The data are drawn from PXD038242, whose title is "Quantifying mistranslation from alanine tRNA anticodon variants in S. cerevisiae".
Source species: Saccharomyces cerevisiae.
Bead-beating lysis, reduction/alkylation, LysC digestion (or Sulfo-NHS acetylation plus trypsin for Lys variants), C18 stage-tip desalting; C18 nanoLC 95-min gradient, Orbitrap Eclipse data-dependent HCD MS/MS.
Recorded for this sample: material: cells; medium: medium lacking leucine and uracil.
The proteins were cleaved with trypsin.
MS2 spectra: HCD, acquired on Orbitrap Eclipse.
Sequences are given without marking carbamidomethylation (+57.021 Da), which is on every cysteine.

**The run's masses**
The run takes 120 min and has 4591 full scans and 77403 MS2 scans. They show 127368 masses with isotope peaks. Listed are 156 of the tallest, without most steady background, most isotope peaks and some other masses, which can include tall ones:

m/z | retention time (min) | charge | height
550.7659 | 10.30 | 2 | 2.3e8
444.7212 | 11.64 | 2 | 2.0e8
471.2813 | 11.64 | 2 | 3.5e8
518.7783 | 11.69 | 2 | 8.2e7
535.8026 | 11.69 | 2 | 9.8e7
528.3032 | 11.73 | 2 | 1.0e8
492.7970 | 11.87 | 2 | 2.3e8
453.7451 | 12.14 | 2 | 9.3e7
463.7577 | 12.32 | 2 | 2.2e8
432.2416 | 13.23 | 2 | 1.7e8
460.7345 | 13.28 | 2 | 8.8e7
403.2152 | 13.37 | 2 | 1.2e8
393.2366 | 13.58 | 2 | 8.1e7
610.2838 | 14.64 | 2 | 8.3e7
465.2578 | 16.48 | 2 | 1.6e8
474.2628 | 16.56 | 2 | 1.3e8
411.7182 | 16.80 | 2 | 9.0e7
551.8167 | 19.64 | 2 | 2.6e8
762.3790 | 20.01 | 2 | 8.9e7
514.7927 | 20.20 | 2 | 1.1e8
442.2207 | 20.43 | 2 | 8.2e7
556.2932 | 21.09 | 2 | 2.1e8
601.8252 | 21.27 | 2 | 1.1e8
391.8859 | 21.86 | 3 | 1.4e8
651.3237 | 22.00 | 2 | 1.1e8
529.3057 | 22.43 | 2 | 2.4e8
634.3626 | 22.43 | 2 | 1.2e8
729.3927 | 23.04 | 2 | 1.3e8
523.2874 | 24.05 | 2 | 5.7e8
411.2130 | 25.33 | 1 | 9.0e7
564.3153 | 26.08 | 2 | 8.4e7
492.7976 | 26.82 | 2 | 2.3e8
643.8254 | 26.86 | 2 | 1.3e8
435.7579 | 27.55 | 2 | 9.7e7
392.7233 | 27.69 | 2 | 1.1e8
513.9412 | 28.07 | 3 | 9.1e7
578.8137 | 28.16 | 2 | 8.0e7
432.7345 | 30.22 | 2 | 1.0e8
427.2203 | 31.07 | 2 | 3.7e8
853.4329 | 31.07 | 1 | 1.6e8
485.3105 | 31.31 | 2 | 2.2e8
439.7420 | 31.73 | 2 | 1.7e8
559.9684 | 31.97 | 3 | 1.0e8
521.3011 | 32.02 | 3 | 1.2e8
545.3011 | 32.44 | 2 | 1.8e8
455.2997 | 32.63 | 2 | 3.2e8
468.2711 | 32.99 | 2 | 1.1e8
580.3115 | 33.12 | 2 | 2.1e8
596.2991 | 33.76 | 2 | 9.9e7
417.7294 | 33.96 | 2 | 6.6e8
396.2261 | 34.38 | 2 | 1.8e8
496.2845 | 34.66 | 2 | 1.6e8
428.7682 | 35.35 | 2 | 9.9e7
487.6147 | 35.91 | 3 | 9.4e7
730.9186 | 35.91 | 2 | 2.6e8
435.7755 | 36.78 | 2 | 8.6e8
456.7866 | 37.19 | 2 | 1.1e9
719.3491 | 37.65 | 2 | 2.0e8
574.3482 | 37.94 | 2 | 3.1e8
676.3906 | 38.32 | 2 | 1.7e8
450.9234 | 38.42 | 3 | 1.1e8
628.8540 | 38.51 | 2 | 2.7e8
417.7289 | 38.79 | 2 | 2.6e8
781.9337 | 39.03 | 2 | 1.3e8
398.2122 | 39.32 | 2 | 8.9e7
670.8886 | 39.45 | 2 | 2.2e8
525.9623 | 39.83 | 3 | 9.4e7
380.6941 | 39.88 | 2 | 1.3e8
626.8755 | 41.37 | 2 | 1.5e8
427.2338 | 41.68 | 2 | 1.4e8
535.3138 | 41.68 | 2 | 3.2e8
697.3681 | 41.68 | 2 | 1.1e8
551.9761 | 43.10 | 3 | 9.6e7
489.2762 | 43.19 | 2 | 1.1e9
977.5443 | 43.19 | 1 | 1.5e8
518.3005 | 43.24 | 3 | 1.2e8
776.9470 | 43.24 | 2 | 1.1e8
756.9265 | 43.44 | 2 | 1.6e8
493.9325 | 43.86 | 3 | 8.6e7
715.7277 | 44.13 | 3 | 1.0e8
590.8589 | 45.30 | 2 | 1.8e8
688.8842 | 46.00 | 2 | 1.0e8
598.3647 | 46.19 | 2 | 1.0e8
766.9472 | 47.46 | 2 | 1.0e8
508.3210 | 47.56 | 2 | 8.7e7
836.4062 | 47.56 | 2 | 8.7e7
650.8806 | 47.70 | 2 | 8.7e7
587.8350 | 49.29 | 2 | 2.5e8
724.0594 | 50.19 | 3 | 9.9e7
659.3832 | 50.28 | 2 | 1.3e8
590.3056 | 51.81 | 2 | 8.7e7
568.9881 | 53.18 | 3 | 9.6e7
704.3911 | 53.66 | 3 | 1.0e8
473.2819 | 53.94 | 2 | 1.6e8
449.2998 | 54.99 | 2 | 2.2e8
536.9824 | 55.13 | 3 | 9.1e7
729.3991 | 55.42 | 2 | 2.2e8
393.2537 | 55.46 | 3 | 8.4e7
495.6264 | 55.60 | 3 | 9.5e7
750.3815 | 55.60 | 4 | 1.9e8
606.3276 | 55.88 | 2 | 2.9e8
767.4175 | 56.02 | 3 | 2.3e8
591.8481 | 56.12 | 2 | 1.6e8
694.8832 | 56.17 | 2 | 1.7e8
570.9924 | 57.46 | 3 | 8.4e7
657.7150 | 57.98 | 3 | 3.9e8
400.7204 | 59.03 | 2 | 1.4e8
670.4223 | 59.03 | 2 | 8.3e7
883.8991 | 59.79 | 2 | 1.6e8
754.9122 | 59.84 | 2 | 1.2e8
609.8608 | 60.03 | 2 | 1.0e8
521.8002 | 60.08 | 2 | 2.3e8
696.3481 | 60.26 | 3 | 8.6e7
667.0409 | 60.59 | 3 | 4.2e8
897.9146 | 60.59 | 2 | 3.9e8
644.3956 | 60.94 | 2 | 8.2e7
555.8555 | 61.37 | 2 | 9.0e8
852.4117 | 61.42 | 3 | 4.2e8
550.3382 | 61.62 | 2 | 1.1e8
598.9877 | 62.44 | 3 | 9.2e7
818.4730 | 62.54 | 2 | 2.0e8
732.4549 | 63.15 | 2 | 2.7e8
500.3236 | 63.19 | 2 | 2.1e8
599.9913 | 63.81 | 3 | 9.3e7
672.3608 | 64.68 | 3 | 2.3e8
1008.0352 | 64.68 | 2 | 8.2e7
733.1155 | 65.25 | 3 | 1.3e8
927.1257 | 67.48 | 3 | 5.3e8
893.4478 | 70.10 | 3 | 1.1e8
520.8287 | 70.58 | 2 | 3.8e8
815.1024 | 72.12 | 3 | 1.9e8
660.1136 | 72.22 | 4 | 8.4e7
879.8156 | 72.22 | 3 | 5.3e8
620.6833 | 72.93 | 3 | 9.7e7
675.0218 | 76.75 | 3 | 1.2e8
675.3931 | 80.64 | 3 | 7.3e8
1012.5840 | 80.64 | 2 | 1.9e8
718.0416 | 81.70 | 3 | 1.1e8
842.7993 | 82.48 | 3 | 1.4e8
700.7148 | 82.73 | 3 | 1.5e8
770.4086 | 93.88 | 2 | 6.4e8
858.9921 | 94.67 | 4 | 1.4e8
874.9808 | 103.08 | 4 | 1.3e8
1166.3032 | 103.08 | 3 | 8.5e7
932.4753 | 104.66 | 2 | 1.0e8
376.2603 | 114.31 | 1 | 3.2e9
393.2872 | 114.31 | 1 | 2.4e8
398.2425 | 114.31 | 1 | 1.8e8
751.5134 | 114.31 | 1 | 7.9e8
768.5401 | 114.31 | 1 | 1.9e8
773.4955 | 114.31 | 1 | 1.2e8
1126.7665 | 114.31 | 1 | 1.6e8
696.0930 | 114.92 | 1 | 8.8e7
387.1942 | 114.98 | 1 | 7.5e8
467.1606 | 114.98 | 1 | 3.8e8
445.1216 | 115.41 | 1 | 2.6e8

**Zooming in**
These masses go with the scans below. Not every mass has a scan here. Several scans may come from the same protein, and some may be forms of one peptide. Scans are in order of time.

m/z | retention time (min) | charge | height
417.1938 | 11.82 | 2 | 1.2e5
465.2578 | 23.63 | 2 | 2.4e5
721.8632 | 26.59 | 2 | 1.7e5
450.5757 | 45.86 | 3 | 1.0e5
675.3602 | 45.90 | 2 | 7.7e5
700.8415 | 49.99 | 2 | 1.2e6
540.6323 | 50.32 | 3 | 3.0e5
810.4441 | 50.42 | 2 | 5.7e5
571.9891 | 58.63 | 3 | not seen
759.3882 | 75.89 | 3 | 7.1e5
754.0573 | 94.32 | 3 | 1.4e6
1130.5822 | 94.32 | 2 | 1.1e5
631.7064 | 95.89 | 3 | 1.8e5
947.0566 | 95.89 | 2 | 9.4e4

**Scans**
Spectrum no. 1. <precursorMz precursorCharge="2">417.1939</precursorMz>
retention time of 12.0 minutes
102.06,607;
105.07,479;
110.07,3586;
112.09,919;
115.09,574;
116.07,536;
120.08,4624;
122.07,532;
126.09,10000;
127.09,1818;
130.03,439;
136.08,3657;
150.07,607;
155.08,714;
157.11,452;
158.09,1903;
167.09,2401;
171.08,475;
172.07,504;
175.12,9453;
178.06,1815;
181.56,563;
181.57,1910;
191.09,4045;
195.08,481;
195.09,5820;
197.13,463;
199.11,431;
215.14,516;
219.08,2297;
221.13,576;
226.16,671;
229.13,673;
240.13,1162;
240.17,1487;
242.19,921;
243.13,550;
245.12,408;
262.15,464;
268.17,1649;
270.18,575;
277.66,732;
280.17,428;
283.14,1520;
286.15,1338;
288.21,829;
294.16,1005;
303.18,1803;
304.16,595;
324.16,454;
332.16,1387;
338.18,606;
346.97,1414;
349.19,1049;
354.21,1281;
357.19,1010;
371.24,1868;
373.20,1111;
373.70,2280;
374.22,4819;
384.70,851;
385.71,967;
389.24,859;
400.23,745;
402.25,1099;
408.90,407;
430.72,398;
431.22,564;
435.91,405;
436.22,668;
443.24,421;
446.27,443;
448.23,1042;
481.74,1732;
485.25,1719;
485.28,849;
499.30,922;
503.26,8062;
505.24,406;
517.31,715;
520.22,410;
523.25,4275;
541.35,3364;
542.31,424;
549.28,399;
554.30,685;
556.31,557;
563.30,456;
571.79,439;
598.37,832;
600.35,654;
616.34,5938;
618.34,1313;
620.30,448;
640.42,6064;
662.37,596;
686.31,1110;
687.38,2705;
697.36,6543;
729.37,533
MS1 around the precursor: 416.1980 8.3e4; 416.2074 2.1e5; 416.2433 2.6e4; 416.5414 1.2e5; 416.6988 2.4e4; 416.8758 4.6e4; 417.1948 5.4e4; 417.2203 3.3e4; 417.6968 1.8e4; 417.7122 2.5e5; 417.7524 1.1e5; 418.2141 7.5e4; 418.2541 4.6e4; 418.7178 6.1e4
Possible sequences:
* FYSSSSR 0.99
Protein: Acetolactate synthase catalytic subunit, mitochondrial (ILV2, P07342)
Ion assignments:
112.09 → imm(R-NH3)
120.08 → imm(F)
136.08 → imm(Y)
157.11 → y1-H2O
158.09 → y1-NH3
175.12 → y1
245.12 → y2-NH3
262.15 → y2
283.14 → a2
349.19 → y3
436.22 → y4
505.24 → y5-H2O
523.25 → y5
686.31 → y6

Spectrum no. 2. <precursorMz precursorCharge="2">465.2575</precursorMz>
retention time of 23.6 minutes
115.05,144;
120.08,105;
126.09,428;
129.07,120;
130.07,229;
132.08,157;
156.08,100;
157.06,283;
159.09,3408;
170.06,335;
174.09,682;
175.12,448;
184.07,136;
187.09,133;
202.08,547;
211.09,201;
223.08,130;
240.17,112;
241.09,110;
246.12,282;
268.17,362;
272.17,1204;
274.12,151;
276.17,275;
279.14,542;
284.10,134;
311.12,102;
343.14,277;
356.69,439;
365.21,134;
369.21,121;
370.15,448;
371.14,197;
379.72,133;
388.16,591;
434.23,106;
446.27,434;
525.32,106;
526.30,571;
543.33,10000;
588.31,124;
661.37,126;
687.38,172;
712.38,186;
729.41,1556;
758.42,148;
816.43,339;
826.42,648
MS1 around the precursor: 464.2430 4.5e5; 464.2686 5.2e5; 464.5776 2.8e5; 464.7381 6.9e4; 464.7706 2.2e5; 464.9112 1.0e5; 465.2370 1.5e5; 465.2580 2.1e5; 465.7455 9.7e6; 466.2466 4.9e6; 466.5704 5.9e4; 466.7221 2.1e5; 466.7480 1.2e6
Possible sequences:
* LENK[+42.0106]LDR 0.45
* something unlisted 0.55
Protein: SAGA complex/NuA4 acetyltransferase complex subunit TRA1 (TRA1, P38811), if the peptide is right
Ion assignments:
126.09 → imm(K(ac)-NH3)
175.12 → y1
687.38 → y5
816.43 → y6

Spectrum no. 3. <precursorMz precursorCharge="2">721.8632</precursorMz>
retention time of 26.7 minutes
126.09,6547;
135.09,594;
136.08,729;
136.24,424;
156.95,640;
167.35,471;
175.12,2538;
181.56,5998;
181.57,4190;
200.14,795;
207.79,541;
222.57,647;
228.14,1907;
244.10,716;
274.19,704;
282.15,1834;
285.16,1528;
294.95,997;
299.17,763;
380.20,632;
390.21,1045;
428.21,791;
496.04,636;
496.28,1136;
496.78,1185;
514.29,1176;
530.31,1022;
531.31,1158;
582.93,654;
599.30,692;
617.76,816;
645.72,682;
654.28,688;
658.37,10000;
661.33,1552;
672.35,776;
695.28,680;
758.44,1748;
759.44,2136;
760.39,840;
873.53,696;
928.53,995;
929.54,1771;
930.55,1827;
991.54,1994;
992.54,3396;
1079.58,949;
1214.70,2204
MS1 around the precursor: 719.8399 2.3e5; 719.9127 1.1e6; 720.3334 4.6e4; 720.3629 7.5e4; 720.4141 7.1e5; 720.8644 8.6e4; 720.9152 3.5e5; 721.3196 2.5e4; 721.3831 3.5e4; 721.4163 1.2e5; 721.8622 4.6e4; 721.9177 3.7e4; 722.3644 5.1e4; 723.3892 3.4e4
Possible sequences: unknown

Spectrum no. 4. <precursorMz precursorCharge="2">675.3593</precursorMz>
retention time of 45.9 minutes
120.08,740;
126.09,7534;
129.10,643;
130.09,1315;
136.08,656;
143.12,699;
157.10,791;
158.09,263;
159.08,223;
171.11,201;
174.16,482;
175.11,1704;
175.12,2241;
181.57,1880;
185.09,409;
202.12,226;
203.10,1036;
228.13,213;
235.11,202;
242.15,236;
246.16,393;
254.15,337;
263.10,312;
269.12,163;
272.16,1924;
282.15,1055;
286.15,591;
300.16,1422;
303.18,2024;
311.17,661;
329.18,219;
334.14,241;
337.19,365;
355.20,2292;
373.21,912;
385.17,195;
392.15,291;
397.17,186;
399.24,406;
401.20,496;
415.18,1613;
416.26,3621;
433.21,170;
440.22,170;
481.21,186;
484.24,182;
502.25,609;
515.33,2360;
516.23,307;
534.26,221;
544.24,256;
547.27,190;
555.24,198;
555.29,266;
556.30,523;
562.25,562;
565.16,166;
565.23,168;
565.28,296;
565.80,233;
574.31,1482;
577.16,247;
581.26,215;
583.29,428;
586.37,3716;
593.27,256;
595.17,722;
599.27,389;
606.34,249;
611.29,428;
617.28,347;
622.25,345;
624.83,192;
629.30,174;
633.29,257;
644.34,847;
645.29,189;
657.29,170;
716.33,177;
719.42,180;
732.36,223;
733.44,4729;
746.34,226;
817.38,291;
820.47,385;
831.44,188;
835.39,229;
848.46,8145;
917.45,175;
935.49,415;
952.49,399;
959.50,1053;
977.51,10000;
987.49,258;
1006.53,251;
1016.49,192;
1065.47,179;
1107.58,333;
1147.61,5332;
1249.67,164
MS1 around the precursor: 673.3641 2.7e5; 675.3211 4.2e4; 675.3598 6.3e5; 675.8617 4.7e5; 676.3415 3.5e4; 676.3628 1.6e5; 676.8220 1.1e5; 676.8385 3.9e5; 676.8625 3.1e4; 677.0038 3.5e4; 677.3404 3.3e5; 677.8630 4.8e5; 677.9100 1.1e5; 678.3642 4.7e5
Possible sequences:
* TTK[+42.0106]EDFAVIQR 0.99
Protein: SAGA complex/NuA4 acetyltransferase complex subunit TRA1 (TRA1, P38811)
Ion assignments:
120.08 → imm(F)
126.09 → imm(K(ac)-NH3)
143.12 → imm(K(ac))
158.09 → y1-NH3
171.11 → int(AV)
175.11 → a2
175.12 → y1
185.09 → b2-H2O
203.10 → b2
235.11 → int(DF-CO)
242.15 → int(IQ)
254.15 → int(TK[+42.0106]-H2O)
263.10 → int(DF)
272.16 → int(TK[+42.0106])
282.15 → int(K[+42.0106]E-H2O)
286.15 → y2-NH3
300.16 → int(K[+42.0106]E)
303.18 → y2
334.14 → int(DFA)
355.20 → b3-H2O
373.21 → b3
392.15 → int(EDF)
397.17 → int(K[+42.0106]ED-H2O)
399.24 → y3-NH3
401.20 → int(TK[+42.0106]E)
415.18 → int(K[+42.0106]ED)
416.26 → y3
433.21 → int(DFAV)
484.24 → b4-H2O
502.25 → b4
515.33 → y4
516.23 → int(TK[+42.0106]ED)
562.25 → int(K[+42.0106]EDF)
574.31 → y9^2
586.37 → y5
599.27 → b5-H2O
617.28 → b5
624.83 → y10^2
733.44 → y6
746.34 → b6-H2O
817.38 → b7-H2O
831.44 → y7-NH3
835.39 → b7
848.46 → y7
959.50 → y8-H2O
977.51 → y8
1147.61 → y9

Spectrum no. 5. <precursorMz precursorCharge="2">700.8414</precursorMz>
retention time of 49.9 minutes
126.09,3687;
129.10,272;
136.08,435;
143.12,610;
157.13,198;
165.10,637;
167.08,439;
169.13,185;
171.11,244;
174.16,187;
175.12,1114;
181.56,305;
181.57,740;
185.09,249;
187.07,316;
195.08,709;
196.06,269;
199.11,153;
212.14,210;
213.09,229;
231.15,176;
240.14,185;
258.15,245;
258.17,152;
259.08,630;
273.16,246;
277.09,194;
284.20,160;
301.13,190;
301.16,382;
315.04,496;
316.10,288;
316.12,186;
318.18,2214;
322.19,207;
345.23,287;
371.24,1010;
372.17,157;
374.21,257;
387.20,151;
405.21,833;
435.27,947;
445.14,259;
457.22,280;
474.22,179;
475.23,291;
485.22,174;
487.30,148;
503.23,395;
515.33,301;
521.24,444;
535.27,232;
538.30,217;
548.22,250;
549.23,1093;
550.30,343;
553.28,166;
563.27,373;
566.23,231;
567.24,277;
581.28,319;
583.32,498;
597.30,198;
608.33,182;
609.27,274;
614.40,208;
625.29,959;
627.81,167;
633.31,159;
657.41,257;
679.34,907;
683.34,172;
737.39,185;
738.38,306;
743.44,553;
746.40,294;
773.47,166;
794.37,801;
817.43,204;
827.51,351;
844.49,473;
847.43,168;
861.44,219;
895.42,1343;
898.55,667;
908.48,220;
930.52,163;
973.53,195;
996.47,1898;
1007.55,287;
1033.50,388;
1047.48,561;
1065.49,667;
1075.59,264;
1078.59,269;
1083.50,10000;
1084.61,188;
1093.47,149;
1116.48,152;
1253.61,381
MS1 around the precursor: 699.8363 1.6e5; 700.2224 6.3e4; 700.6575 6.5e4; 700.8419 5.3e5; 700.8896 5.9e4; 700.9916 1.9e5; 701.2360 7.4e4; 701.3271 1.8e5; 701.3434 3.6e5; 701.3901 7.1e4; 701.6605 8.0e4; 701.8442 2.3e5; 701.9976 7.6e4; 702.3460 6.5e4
Possible sequences:
* FK[+42.0106]STTDEDLFR 0.99
Protein: SAGA complex/NuA4 acetyltransferase complex subunit TRA1 (TRA1, P38811)
Ion assignments:
126.09 → imm(K(ac)-NH3)
143.12 → imm(K(ac))
175.12 → y1
240.14 → int(K[+42.0106]S-H2O)
258.15 → int(K[+42.0106]S)
301.16 → b2-NH3
318.18 → b2
322.19 → y2
387.20 → b3-H2O
405.21 → b3
435.27 → y3
550.30 → y4
679.34 → y5
794.37 → y6
895.42 → y7
996.47 → y8
1065.49 → y9-H2O
1083.50 → y9
1253.61 → y10

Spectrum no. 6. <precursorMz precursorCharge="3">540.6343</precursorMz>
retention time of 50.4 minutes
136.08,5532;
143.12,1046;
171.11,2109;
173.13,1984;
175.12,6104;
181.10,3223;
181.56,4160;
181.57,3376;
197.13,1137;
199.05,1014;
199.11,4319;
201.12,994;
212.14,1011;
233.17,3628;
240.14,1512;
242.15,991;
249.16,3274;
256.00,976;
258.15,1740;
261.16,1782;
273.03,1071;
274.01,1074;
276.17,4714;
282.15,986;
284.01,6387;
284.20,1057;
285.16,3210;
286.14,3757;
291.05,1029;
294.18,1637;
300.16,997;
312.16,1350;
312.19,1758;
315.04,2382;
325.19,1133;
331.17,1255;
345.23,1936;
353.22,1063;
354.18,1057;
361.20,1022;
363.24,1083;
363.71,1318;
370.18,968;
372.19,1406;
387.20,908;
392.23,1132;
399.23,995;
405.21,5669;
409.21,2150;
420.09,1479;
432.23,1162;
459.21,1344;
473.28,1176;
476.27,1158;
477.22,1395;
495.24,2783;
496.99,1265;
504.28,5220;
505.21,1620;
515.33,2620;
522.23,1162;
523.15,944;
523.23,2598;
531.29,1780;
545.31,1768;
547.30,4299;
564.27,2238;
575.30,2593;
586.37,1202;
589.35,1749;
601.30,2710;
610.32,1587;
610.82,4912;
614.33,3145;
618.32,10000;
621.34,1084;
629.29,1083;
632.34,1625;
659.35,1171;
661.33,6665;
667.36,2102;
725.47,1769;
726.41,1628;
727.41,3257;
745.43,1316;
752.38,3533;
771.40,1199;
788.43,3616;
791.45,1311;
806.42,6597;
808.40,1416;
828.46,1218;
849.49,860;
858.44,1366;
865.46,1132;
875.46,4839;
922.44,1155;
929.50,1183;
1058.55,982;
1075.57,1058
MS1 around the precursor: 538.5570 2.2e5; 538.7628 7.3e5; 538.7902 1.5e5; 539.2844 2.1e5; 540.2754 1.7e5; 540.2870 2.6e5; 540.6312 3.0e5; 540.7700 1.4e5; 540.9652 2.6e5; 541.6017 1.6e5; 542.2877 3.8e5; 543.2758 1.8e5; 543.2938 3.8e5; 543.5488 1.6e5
Possible sequences:
* LFNK[+42.0106]SLSK[+42.0106]NVETR 0.90
Protein: SAGA complex/NuA4 acetyltransferase complex subunit TRA1 (TRA1, P38811)
Ion assignments:
143.12 → imm(K(ac))
175.12 → y1
233.17 → a2
261.16 → b2
276.17 → y2
354.18 → int(NK[+42.0106]S-H2O)
372.19 → int(NK[+42.0106]S)
387.20 → y3-H2O
405.21 → y3
432.23 → int(FNK[+42.0106])
504.28 → y4
545.31 → b4
601.30 → y5-NH3
614.33 → b5-H2O
618.32 → y5
632.34 → b5
727.41 → b6-H2O
745.43 → b6
771.40 → y6-NH3
788.43 → y6
858.44 → y7-NH3
875.46 → y7
1058.55 → y9-NH3
1075.57 → y9

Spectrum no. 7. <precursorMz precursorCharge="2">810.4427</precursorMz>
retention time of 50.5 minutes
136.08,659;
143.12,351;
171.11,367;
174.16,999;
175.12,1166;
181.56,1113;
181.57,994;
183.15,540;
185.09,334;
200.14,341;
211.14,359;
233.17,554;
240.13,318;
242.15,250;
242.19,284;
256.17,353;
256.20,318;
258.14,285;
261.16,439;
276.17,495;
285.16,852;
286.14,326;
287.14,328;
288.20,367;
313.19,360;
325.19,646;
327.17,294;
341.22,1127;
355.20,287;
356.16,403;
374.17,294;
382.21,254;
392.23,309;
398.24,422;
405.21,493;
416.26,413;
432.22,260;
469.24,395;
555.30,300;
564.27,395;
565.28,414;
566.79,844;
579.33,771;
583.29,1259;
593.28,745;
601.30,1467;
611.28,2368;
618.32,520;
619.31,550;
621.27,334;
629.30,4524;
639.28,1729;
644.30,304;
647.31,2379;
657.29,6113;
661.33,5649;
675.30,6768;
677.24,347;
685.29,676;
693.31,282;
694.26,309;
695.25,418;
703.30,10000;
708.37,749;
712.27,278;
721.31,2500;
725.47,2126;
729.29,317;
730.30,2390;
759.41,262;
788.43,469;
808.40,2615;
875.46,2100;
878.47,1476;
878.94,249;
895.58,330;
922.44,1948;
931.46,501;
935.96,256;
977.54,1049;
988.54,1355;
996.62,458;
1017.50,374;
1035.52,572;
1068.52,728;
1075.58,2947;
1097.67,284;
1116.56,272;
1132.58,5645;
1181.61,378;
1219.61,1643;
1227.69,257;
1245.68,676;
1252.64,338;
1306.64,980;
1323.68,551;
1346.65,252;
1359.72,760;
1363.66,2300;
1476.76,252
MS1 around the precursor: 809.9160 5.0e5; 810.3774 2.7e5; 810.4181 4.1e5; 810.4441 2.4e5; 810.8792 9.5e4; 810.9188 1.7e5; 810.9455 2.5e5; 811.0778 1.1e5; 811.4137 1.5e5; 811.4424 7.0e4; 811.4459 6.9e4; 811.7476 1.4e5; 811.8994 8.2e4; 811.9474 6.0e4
Possible sequences:
* LFNK[+42.0106]SLSK[+42.0106]NVETR 0.40
* something unlisted 0.60
Protein: SAGA complex/NuA4 acetyltransferase complex subunit TRA1 (TRA1, P38811), if the peptide is right
Ion assignments:
143.12 → imm(K(ac))
175.12 → y1
233.17 → a2
261.16 → b2
276.17 → y2
405.21 → y3
601.30 → y5-NH3
618.32 → y5
788.43 → y6
875.46 → y7
988.54 → y8
1075.58 → y9
1245.68 → y10
1359.72 → y11

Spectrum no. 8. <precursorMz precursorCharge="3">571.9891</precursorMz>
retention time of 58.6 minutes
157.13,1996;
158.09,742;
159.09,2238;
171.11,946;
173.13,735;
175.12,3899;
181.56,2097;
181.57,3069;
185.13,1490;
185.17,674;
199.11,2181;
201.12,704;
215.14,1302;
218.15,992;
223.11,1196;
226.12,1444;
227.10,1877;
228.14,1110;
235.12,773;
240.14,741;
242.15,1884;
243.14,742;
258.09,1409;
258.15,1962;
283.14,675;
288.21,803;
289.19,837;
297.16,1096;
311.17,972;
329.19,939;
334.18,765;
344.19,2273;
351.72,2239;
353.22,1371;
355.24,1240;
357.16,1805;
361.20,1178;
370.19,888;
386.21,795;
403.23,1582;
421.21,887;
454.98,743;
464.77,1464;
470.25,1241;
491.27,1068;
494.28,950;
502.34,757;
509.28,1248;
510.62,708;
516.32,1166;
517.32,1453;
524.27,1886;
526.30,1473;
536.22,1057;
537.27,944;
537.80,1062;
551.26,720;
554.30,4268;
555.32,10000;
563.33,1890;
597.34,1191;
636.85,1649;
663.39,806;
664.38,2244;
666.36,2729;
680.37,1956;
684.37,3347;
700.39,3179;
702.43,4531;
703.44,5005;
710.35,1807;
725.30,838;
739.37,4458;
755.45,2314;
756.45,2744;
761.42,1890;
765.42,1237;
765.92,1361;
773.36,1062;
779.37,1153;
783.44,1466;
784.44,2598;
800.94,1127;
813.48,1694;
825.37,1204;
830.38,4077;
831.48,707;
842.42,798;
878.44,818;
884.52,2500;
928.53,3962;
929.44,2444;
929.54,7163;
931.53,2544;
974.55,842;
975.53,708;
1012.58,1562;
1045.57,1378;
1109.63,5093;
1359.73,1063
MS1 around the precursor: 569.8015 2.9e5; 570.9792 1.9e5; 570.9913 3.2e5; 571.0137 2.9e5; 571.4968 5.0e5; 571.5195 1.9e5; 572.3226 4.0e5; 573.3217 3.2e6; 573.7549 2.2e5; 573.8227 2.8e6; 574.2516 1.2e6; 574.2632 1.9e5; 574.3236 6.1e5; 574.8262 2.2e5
Possible sequences:
* IAK[+42.0106]SYPQALHFQLR 0.99
Protein: SAGA complex/NuA4 acetyltransferase complex subunit TRA1 (TRA1, P38811)
Ion assignments:
157.13 → a2
158.09 → y1-NH3
175.12 → y1
185.13 → b2
288.21 → y2
297.16 → int(PQA)
311.17 → int(AK[+42.0106]S-H2O)
329.19 → int(AK[+42.0106]S)
355.24 → b3
421.21 → int(K[+42.0106]SY)
510.62 → y12^3
555.32 → y9^2
563.33 → y4
636.85 → y10^2
680.37 → y11^2
684.37 → b6-H2O
700.39 → y5
761.42 → b13-H2O^2
765.42 → y12^2
765.92 → y12^2 isotope
800.94 → y13^2
813.48 → y6
884.52 → y7
1012.58 → y8
1109.63 → y9
1359.73 → y11

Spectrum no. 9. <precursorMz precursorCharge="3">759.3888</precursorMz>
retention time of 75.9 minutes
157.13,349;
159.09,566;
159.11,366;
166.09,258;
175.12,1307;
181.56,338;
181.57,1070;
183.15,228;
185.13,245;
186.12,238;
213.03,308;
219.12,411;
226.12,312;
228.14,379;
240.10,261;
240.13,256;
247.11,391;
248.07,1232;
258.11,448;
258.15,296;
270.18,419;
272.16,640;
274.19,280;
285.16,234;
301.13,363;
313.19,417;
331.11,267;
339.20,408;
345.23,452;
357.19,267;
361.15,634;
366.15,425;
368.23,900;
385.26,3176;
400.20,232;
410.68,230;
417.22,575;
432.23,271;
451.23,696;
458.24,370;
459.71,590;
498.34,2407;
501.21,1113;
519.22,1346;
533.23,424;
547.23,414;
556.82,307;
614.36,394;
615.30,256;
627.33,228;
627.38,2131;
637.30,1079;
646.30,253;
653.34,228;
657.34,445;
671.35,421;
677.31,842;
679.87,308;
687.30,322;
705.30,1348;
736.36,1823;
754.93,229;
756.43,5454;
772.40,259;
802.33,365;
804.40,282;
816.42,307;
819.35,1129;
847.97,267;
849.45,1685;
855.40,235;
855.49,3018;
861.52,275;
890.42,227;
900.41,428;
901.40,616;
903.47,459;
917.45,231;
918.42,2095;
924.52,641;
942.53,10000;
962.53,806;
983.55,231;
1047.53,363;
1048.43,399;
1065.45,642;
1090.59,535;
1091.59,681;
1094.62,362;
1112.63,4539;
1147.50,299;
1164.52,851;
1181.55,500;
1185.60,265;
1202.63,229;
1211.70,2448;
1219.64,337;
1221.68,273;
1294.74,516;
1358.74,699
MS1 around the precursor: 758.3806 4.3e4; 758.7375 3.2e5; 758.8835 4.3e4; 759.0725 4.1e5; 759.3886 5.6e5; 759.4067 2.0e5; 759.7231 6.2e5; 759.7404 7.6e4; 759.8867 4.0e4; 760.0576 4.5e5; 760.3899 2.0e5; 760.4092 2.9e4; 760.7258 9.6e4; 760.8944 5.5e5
Possible sequences:
* SCTK[+42.0106]WNVM[+15.9949]VK[+42.0106]SVEELPLR 0.90
Protein: Acetolactate synthase catalytic subunit, mitochondrial (ILV2, P07342)
Ion assignments:
159.09 → imm(W)
175.12 → y1
219.12 → int(VM[+15.9949]-CO)
240.13 → int(K[+42.0106]S-H2O)
247.11 → int(VM[+15.9949])
248.07 → b2
258.15 → int(K[+42.0106]S)
270.18 → int(VK[+42.0106])
272.16 → int(TK[+42.0106])
301.13 → int(WN)
331.11 → b3-H2O
357.19 → int(K[+42.0106]W)
361.15 → int(NVM[+15.9949])
368.23 → y3-NH3
385.26 → y3
400.20 → int(WNV)
417.22 → int(M[+15.9949]VK[+42.0106])
458.24 → int(TK[+42.0106]W)
459.71 → b7^2
498.34 → y4
501.21 → b4-H2O
519.22 → b4
533.23 → b8^2
547.23 → int(WNVM[+15.9949])
556.82 → y9^2
627.38 → y5
677.31 → a5
679.87 → y11^2
687.30 → b5-H2O
705.30 → b5
756.43 → y6
802.33 → b6-NH3
819.35 → b6
855.49 → y7
890.42 → a7
900.41 → b7-H2O
901.40 → b7-NH3
918.42 → b7
924.52 → y8-H2O
942.53 → y8
1048.43 → b8-NH3
1065.45 → b8
1094.62 → y9-H2O
1112.63 → y9
1147.50 → b9-NH3
1164.52 → b9
1211.70 → y10
1294.74 → y11-CH4SO
1358.74 → y11

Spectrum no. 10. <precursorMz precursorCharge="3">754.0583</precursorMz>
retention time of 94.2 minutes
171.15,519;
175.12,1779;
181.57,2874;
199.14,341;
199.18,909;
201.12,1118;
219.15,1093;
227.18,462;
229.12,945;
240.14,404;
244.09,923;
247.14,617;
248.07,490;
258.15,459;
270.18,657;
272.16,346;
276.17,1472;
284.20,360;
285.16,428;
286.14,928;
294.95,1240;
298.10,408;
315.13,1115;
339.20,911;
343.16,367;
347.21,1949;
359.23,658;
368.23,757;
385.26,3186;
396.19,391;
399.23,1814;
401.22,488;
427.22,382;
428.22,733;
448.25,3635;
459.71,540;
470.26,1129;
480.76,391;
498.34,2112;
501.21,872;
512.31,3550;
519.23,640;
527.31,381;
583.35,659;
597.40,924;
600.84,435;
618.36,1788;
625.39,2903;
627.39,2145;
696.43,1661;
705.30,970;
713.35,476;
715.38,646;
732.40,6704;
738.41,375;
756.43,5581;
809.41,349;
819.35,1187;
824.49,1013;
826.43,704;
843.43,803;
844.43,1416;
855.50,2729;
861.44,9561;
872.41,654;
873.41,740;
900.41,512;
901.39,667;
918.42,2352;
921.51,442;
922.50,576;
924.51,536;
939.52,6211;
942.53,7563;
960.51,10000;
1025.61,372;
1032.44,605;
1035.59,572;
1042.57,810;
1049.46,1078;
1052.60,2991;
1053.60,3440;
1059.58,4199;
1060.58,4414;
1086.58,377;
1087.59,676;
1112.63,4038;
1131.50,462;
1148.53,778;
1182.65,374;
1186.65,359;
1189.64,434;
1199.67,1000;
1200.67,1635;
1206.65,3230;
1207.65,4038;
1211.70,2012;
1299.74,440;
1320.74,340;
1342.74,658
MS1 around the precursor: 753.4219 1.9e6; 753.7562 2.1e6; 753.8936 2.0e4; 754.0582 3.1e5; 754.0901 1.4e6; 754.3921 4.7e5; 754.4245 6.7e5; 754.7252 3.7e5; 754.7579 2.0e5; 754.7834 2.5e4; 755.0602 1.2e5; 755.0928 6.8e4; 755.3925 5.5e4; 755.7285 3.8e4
Relative to scan 9, this peptide measures about 15.99 Da lighter. The peaks in common include scan 9's y3, y4, y5, y6, y7, y8, y9 and y10. Moved by the same mass: scan 9's b8 to 1049.46, b9 to 1148.53, y11 to 1342.74.
Possible sequences:
* SCTK[+42.0106]WNVMVK[+42.0106]SVEELPLR 0.90
Protein: Acetolactate synthase catalytic subunit, mitochondrial (ILV2, P07342)
Ion assignments:
175.12 → y1
248.07 → b2
368.23 → y3-NH3
385.26 → y3
401.22 → int(MVK[+42.0106])
459.71 → b7^2
498.34 → y4
501.21 → b4-H2O
519.23 → b4
627.39 → y5
705.30 → b5
738.41 → y6-H2O
756.43 → y6
819.35 → b6
855.50 → y7
900.41 → b7-H2O
901.39 → b7-NH3
918.42 → b7
924.51 → y8-H2O
942.53 → y8
1032.44 → b8-NH3
1049.46 → b8
1112.63 → y9
1131.50 → b9-NH3
1148.53 → b9
1211.70 → y10
1342.74 → y11

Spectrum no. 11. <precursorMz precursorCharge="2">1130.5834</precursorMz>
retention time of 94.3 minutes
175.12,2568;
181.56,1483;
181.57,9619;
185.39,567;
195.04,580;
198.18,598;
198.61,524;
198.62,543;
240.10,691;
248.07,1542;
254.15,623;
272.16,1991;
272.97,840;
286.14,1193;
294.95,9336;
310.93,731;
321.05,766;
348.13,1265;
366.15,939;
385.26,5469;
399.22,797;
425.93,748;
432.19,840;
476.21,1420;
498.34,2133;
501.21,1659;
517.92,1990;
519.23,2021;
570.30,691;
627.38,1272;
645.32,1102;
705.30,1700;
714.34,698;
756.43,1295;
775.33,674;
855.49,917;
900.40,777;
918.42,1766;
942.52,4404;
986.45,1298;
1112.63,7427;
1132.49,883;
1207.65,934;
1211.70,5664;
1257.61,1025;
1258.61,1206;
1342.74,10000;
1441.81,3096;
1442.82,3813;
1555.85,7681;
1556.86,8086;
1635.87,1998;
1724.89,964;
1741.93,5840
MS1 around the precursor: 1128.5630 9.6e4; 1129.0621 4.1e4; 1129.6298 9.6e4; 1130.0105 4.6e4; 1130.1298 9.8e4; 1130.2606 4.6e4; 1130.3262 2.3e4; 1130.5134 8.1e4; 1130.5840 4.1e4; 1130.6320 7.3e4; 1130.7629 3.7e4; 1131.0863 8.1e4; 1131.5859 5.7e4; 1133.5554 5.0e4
Same neutral mass as scan 10, in a different charge state and at about the same time. The peaks in common include scan 10's y4, y5, y6, y7, y8, y9, y10 and y11.
Possible sequences:
* SCTK[+42.0106]WNVMVK[+42.0106]SVEELPLR 0.90
Protein: Acetolactate synthase catalytic subunit, mitochondrial (ILV2, P07342)
Ion assignments:
175.12 → y1
248.07 → b2
254.15 → int(TK[+42.0106]-H2O)
272.16 → int(TK[+42.0106])
385.26 → y3
432.19 → int(CTK[+42.0106])
498.34 → y4
501.21 → b4-H2O
519.23 → b4
570.30 → int(K[+42.0106]WNV)
627.38 → y5
705.30 → b5
756.43 → y6
855.49 → y7
900.40 → b7-H2O
918.42 → b7
942.52 → y8
1112.63 → y9
1211.70 → y10
1342.74 → y11
1441.81 → y12
1442.82 → y12 isotope
1555.85 → y13
1556.86 → y13 isotope
1741.93 → y14

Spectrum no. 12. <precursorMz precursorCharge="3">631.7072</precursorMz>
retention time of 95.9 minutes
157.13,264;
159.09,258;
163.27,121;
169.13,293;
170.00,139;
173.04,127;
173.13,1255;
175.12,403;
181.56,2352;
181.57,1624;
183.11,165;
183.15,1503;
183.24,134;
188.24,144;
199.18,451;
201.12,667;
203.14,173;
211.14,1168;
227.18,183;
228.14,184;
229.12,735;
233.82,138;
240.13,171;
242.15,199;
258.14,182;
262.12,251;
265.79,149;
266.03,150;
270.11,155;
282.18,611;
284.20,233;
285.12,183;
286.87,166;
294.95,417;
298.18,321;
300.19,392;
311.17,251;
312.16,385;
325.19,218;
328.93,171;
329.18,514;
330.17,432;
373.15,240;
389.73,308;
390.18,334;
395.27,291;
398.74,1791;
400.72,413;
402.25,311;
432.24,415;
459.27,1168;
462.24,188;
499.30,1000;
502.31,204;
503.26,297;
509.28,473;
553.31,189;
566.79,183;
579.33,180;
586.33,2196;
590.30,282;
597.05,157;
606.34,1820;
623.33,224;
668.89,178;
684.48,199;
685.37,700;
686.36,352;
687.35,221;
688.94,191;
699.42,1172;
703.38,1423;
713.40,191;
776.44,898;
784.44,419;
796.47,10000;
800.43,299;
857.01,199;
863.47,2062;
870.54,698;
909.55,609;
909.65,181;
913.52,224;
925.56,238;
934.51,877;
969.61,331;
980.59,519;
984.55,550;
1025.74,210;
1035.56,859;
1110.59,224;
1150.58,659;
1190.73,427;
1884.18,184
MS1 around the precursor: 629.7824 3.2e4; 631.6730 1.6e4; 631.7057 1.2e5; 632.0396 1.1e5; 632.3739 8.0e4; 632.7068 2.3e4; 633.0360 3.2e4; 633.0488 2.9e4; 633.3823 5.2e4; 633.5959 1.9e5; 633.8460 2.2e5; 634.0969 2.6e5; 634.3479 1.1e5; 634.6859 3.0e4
Possible sequences:
* SIQFNLPIAIPLSPQVR 0.99
Protein: SAGA complex/NuA4 acetyltransferase complex subunit TRA1 (TRA1, P38811)
Ion assignments:
173.13 → a2
175.12 → y1
183.11 → b2-H2O
183.15 → int(LP-CO)
201.12 → b2
211.14 → int(LP)
228.14 → int(NL)
242.15 → int(IQ)
262.12 → int(FN)
282.18 → int(PIA)
298.18 → int(PLS)
311.17 → b3-H2O
312.16 → b3-NH3
325.19 → int(NLP)
329.18 → b3
389.73 → y7-H2O^2
390.18 → int(QFN)
395.27 → int(LPIA)
398.74 → y7^2
402.25 → y3
499.30 → y4
503.26 → int(IQFN)
586.33 → y5
590.30 → b5
685.37 → b6-H2O
686.36 → b6-NH3
699.42 → y6
703.38 → b6
796.47 → y7
800.43 → b7
909.55 → y8
913.52 → b8
980.59 → y9
984.55 → b9
1190.73 → y11

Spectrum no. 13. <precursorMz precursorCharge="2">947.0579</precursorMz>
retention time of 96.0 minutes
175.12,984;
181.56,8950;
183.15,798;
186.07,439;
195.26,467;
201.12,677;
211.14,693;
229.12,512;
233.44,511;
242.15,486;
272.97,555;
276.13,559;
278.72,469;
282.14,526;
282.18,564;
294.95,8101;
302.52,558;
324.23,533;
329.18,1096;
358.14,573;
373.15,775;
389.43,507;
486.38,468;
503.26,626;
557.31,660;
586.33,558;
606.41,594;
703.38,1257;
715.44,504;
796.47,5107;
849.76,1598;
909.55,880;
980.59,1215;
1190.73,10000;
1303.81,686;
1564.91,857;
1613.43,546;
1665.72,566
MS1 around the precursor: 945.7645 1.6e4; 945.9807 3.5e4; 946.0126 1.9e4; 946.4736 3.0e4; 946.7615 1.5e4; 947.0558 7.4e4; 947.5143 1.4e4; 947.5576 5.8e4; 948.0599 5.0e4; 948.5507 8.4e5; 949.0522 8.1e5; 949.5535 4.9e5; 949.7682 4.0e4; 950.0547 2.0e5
Same neutral mass as scan 12, in a different charge state and at about the same time. Shared peaks include that scan's b3, b6, y1, y5, y7, y8, y9 and y11.
Possible sequences:
* SIQFNLPIAIPLSPQVR 0.99
Protein: SAGA complex/NuA4 acetyltransferase complex subunit TRA1 (TRA1, P38811)
Ion assignments:
175.12 → y1
183.15 → int(LP-CO)
201.12 → b2
211.14 → int(LP)
242.15 → int(IQ)
276.13 → int(QF)
282.18 → int(PIA)
324.23 → int(LPI)
329.18 → b3
503.26 → int(IQFN)
586.33 → y5
703.38 → b6
796.47 → y7
909.55 → y8
980.59 → y9
1190.73 → y11
1303.81 → y12
1564.91 → y14

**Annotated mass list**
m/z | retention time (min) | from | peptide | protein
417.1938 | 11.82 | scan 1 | FYSSSSR | ILV2
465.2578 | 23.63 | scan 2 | LENK[+42.0106]LDR (only a guess) | TRA1, if the peptide is right
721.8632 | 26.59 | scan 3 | unlabelled | -
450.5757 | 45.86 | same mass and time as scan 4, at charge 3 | TTK[+42.0106]EDFAVIQR | TRA1
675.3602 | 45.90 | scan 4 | TTK[+42.0106]EDFAVIQR | TRA1
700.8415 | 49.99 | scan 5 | FK[+42.0106]STTDEDLFR | TRA1
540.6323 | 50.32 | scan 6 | LFNK[+42.0106]SLSK[+42.0106]NVETR | TRA1
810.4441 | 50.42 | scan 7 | LFNK[+42.0106]SLSK[+42.0106]NVETR (only a guess) | TRA1, if the peptide is right
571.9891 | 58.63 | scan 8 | IAK[+42.0106]SYPQALHFQLR | TRA1
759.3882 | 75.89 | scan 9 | SCTK[+42.0106]WNVM[+15.9949]VK[+42.0106]SVEELPLR | ILV2
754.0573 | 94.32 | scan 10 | SCTK[+42.0106]WNVMVK[+42.0106]SVEELPLR | ILV2
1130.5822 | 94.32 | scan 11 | SCTK[+42.0106]WNVMVK[+42.0106]SVEELPLR | ILV2
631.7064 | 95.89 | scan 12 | SIQFNLPIAIPLSPQVR | TRA1
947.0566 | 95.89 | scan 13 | SIQFNLPIAIPLSPQVR | TRA1

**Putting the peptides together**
- Scans 1, 9, 10 and 11: 2 peptides of Acetolactate synthase catalytic subunit, mitochondrial (ILV2, P07342). These scans cover residues 36-42 and 212-229 of its 687 residues.
- Scans 4, 5, 6, 8, 12 and 13: 5 peptides of SAGA complex/NuA4 acetyltransferase complex subunit TRA1 (TRA1, P38811). These scans cover residues 3159-3183, 3237-3247, 3425-3437 and 3440-3456 of its 3744 residues. Scans 2 and 7 may belong here too.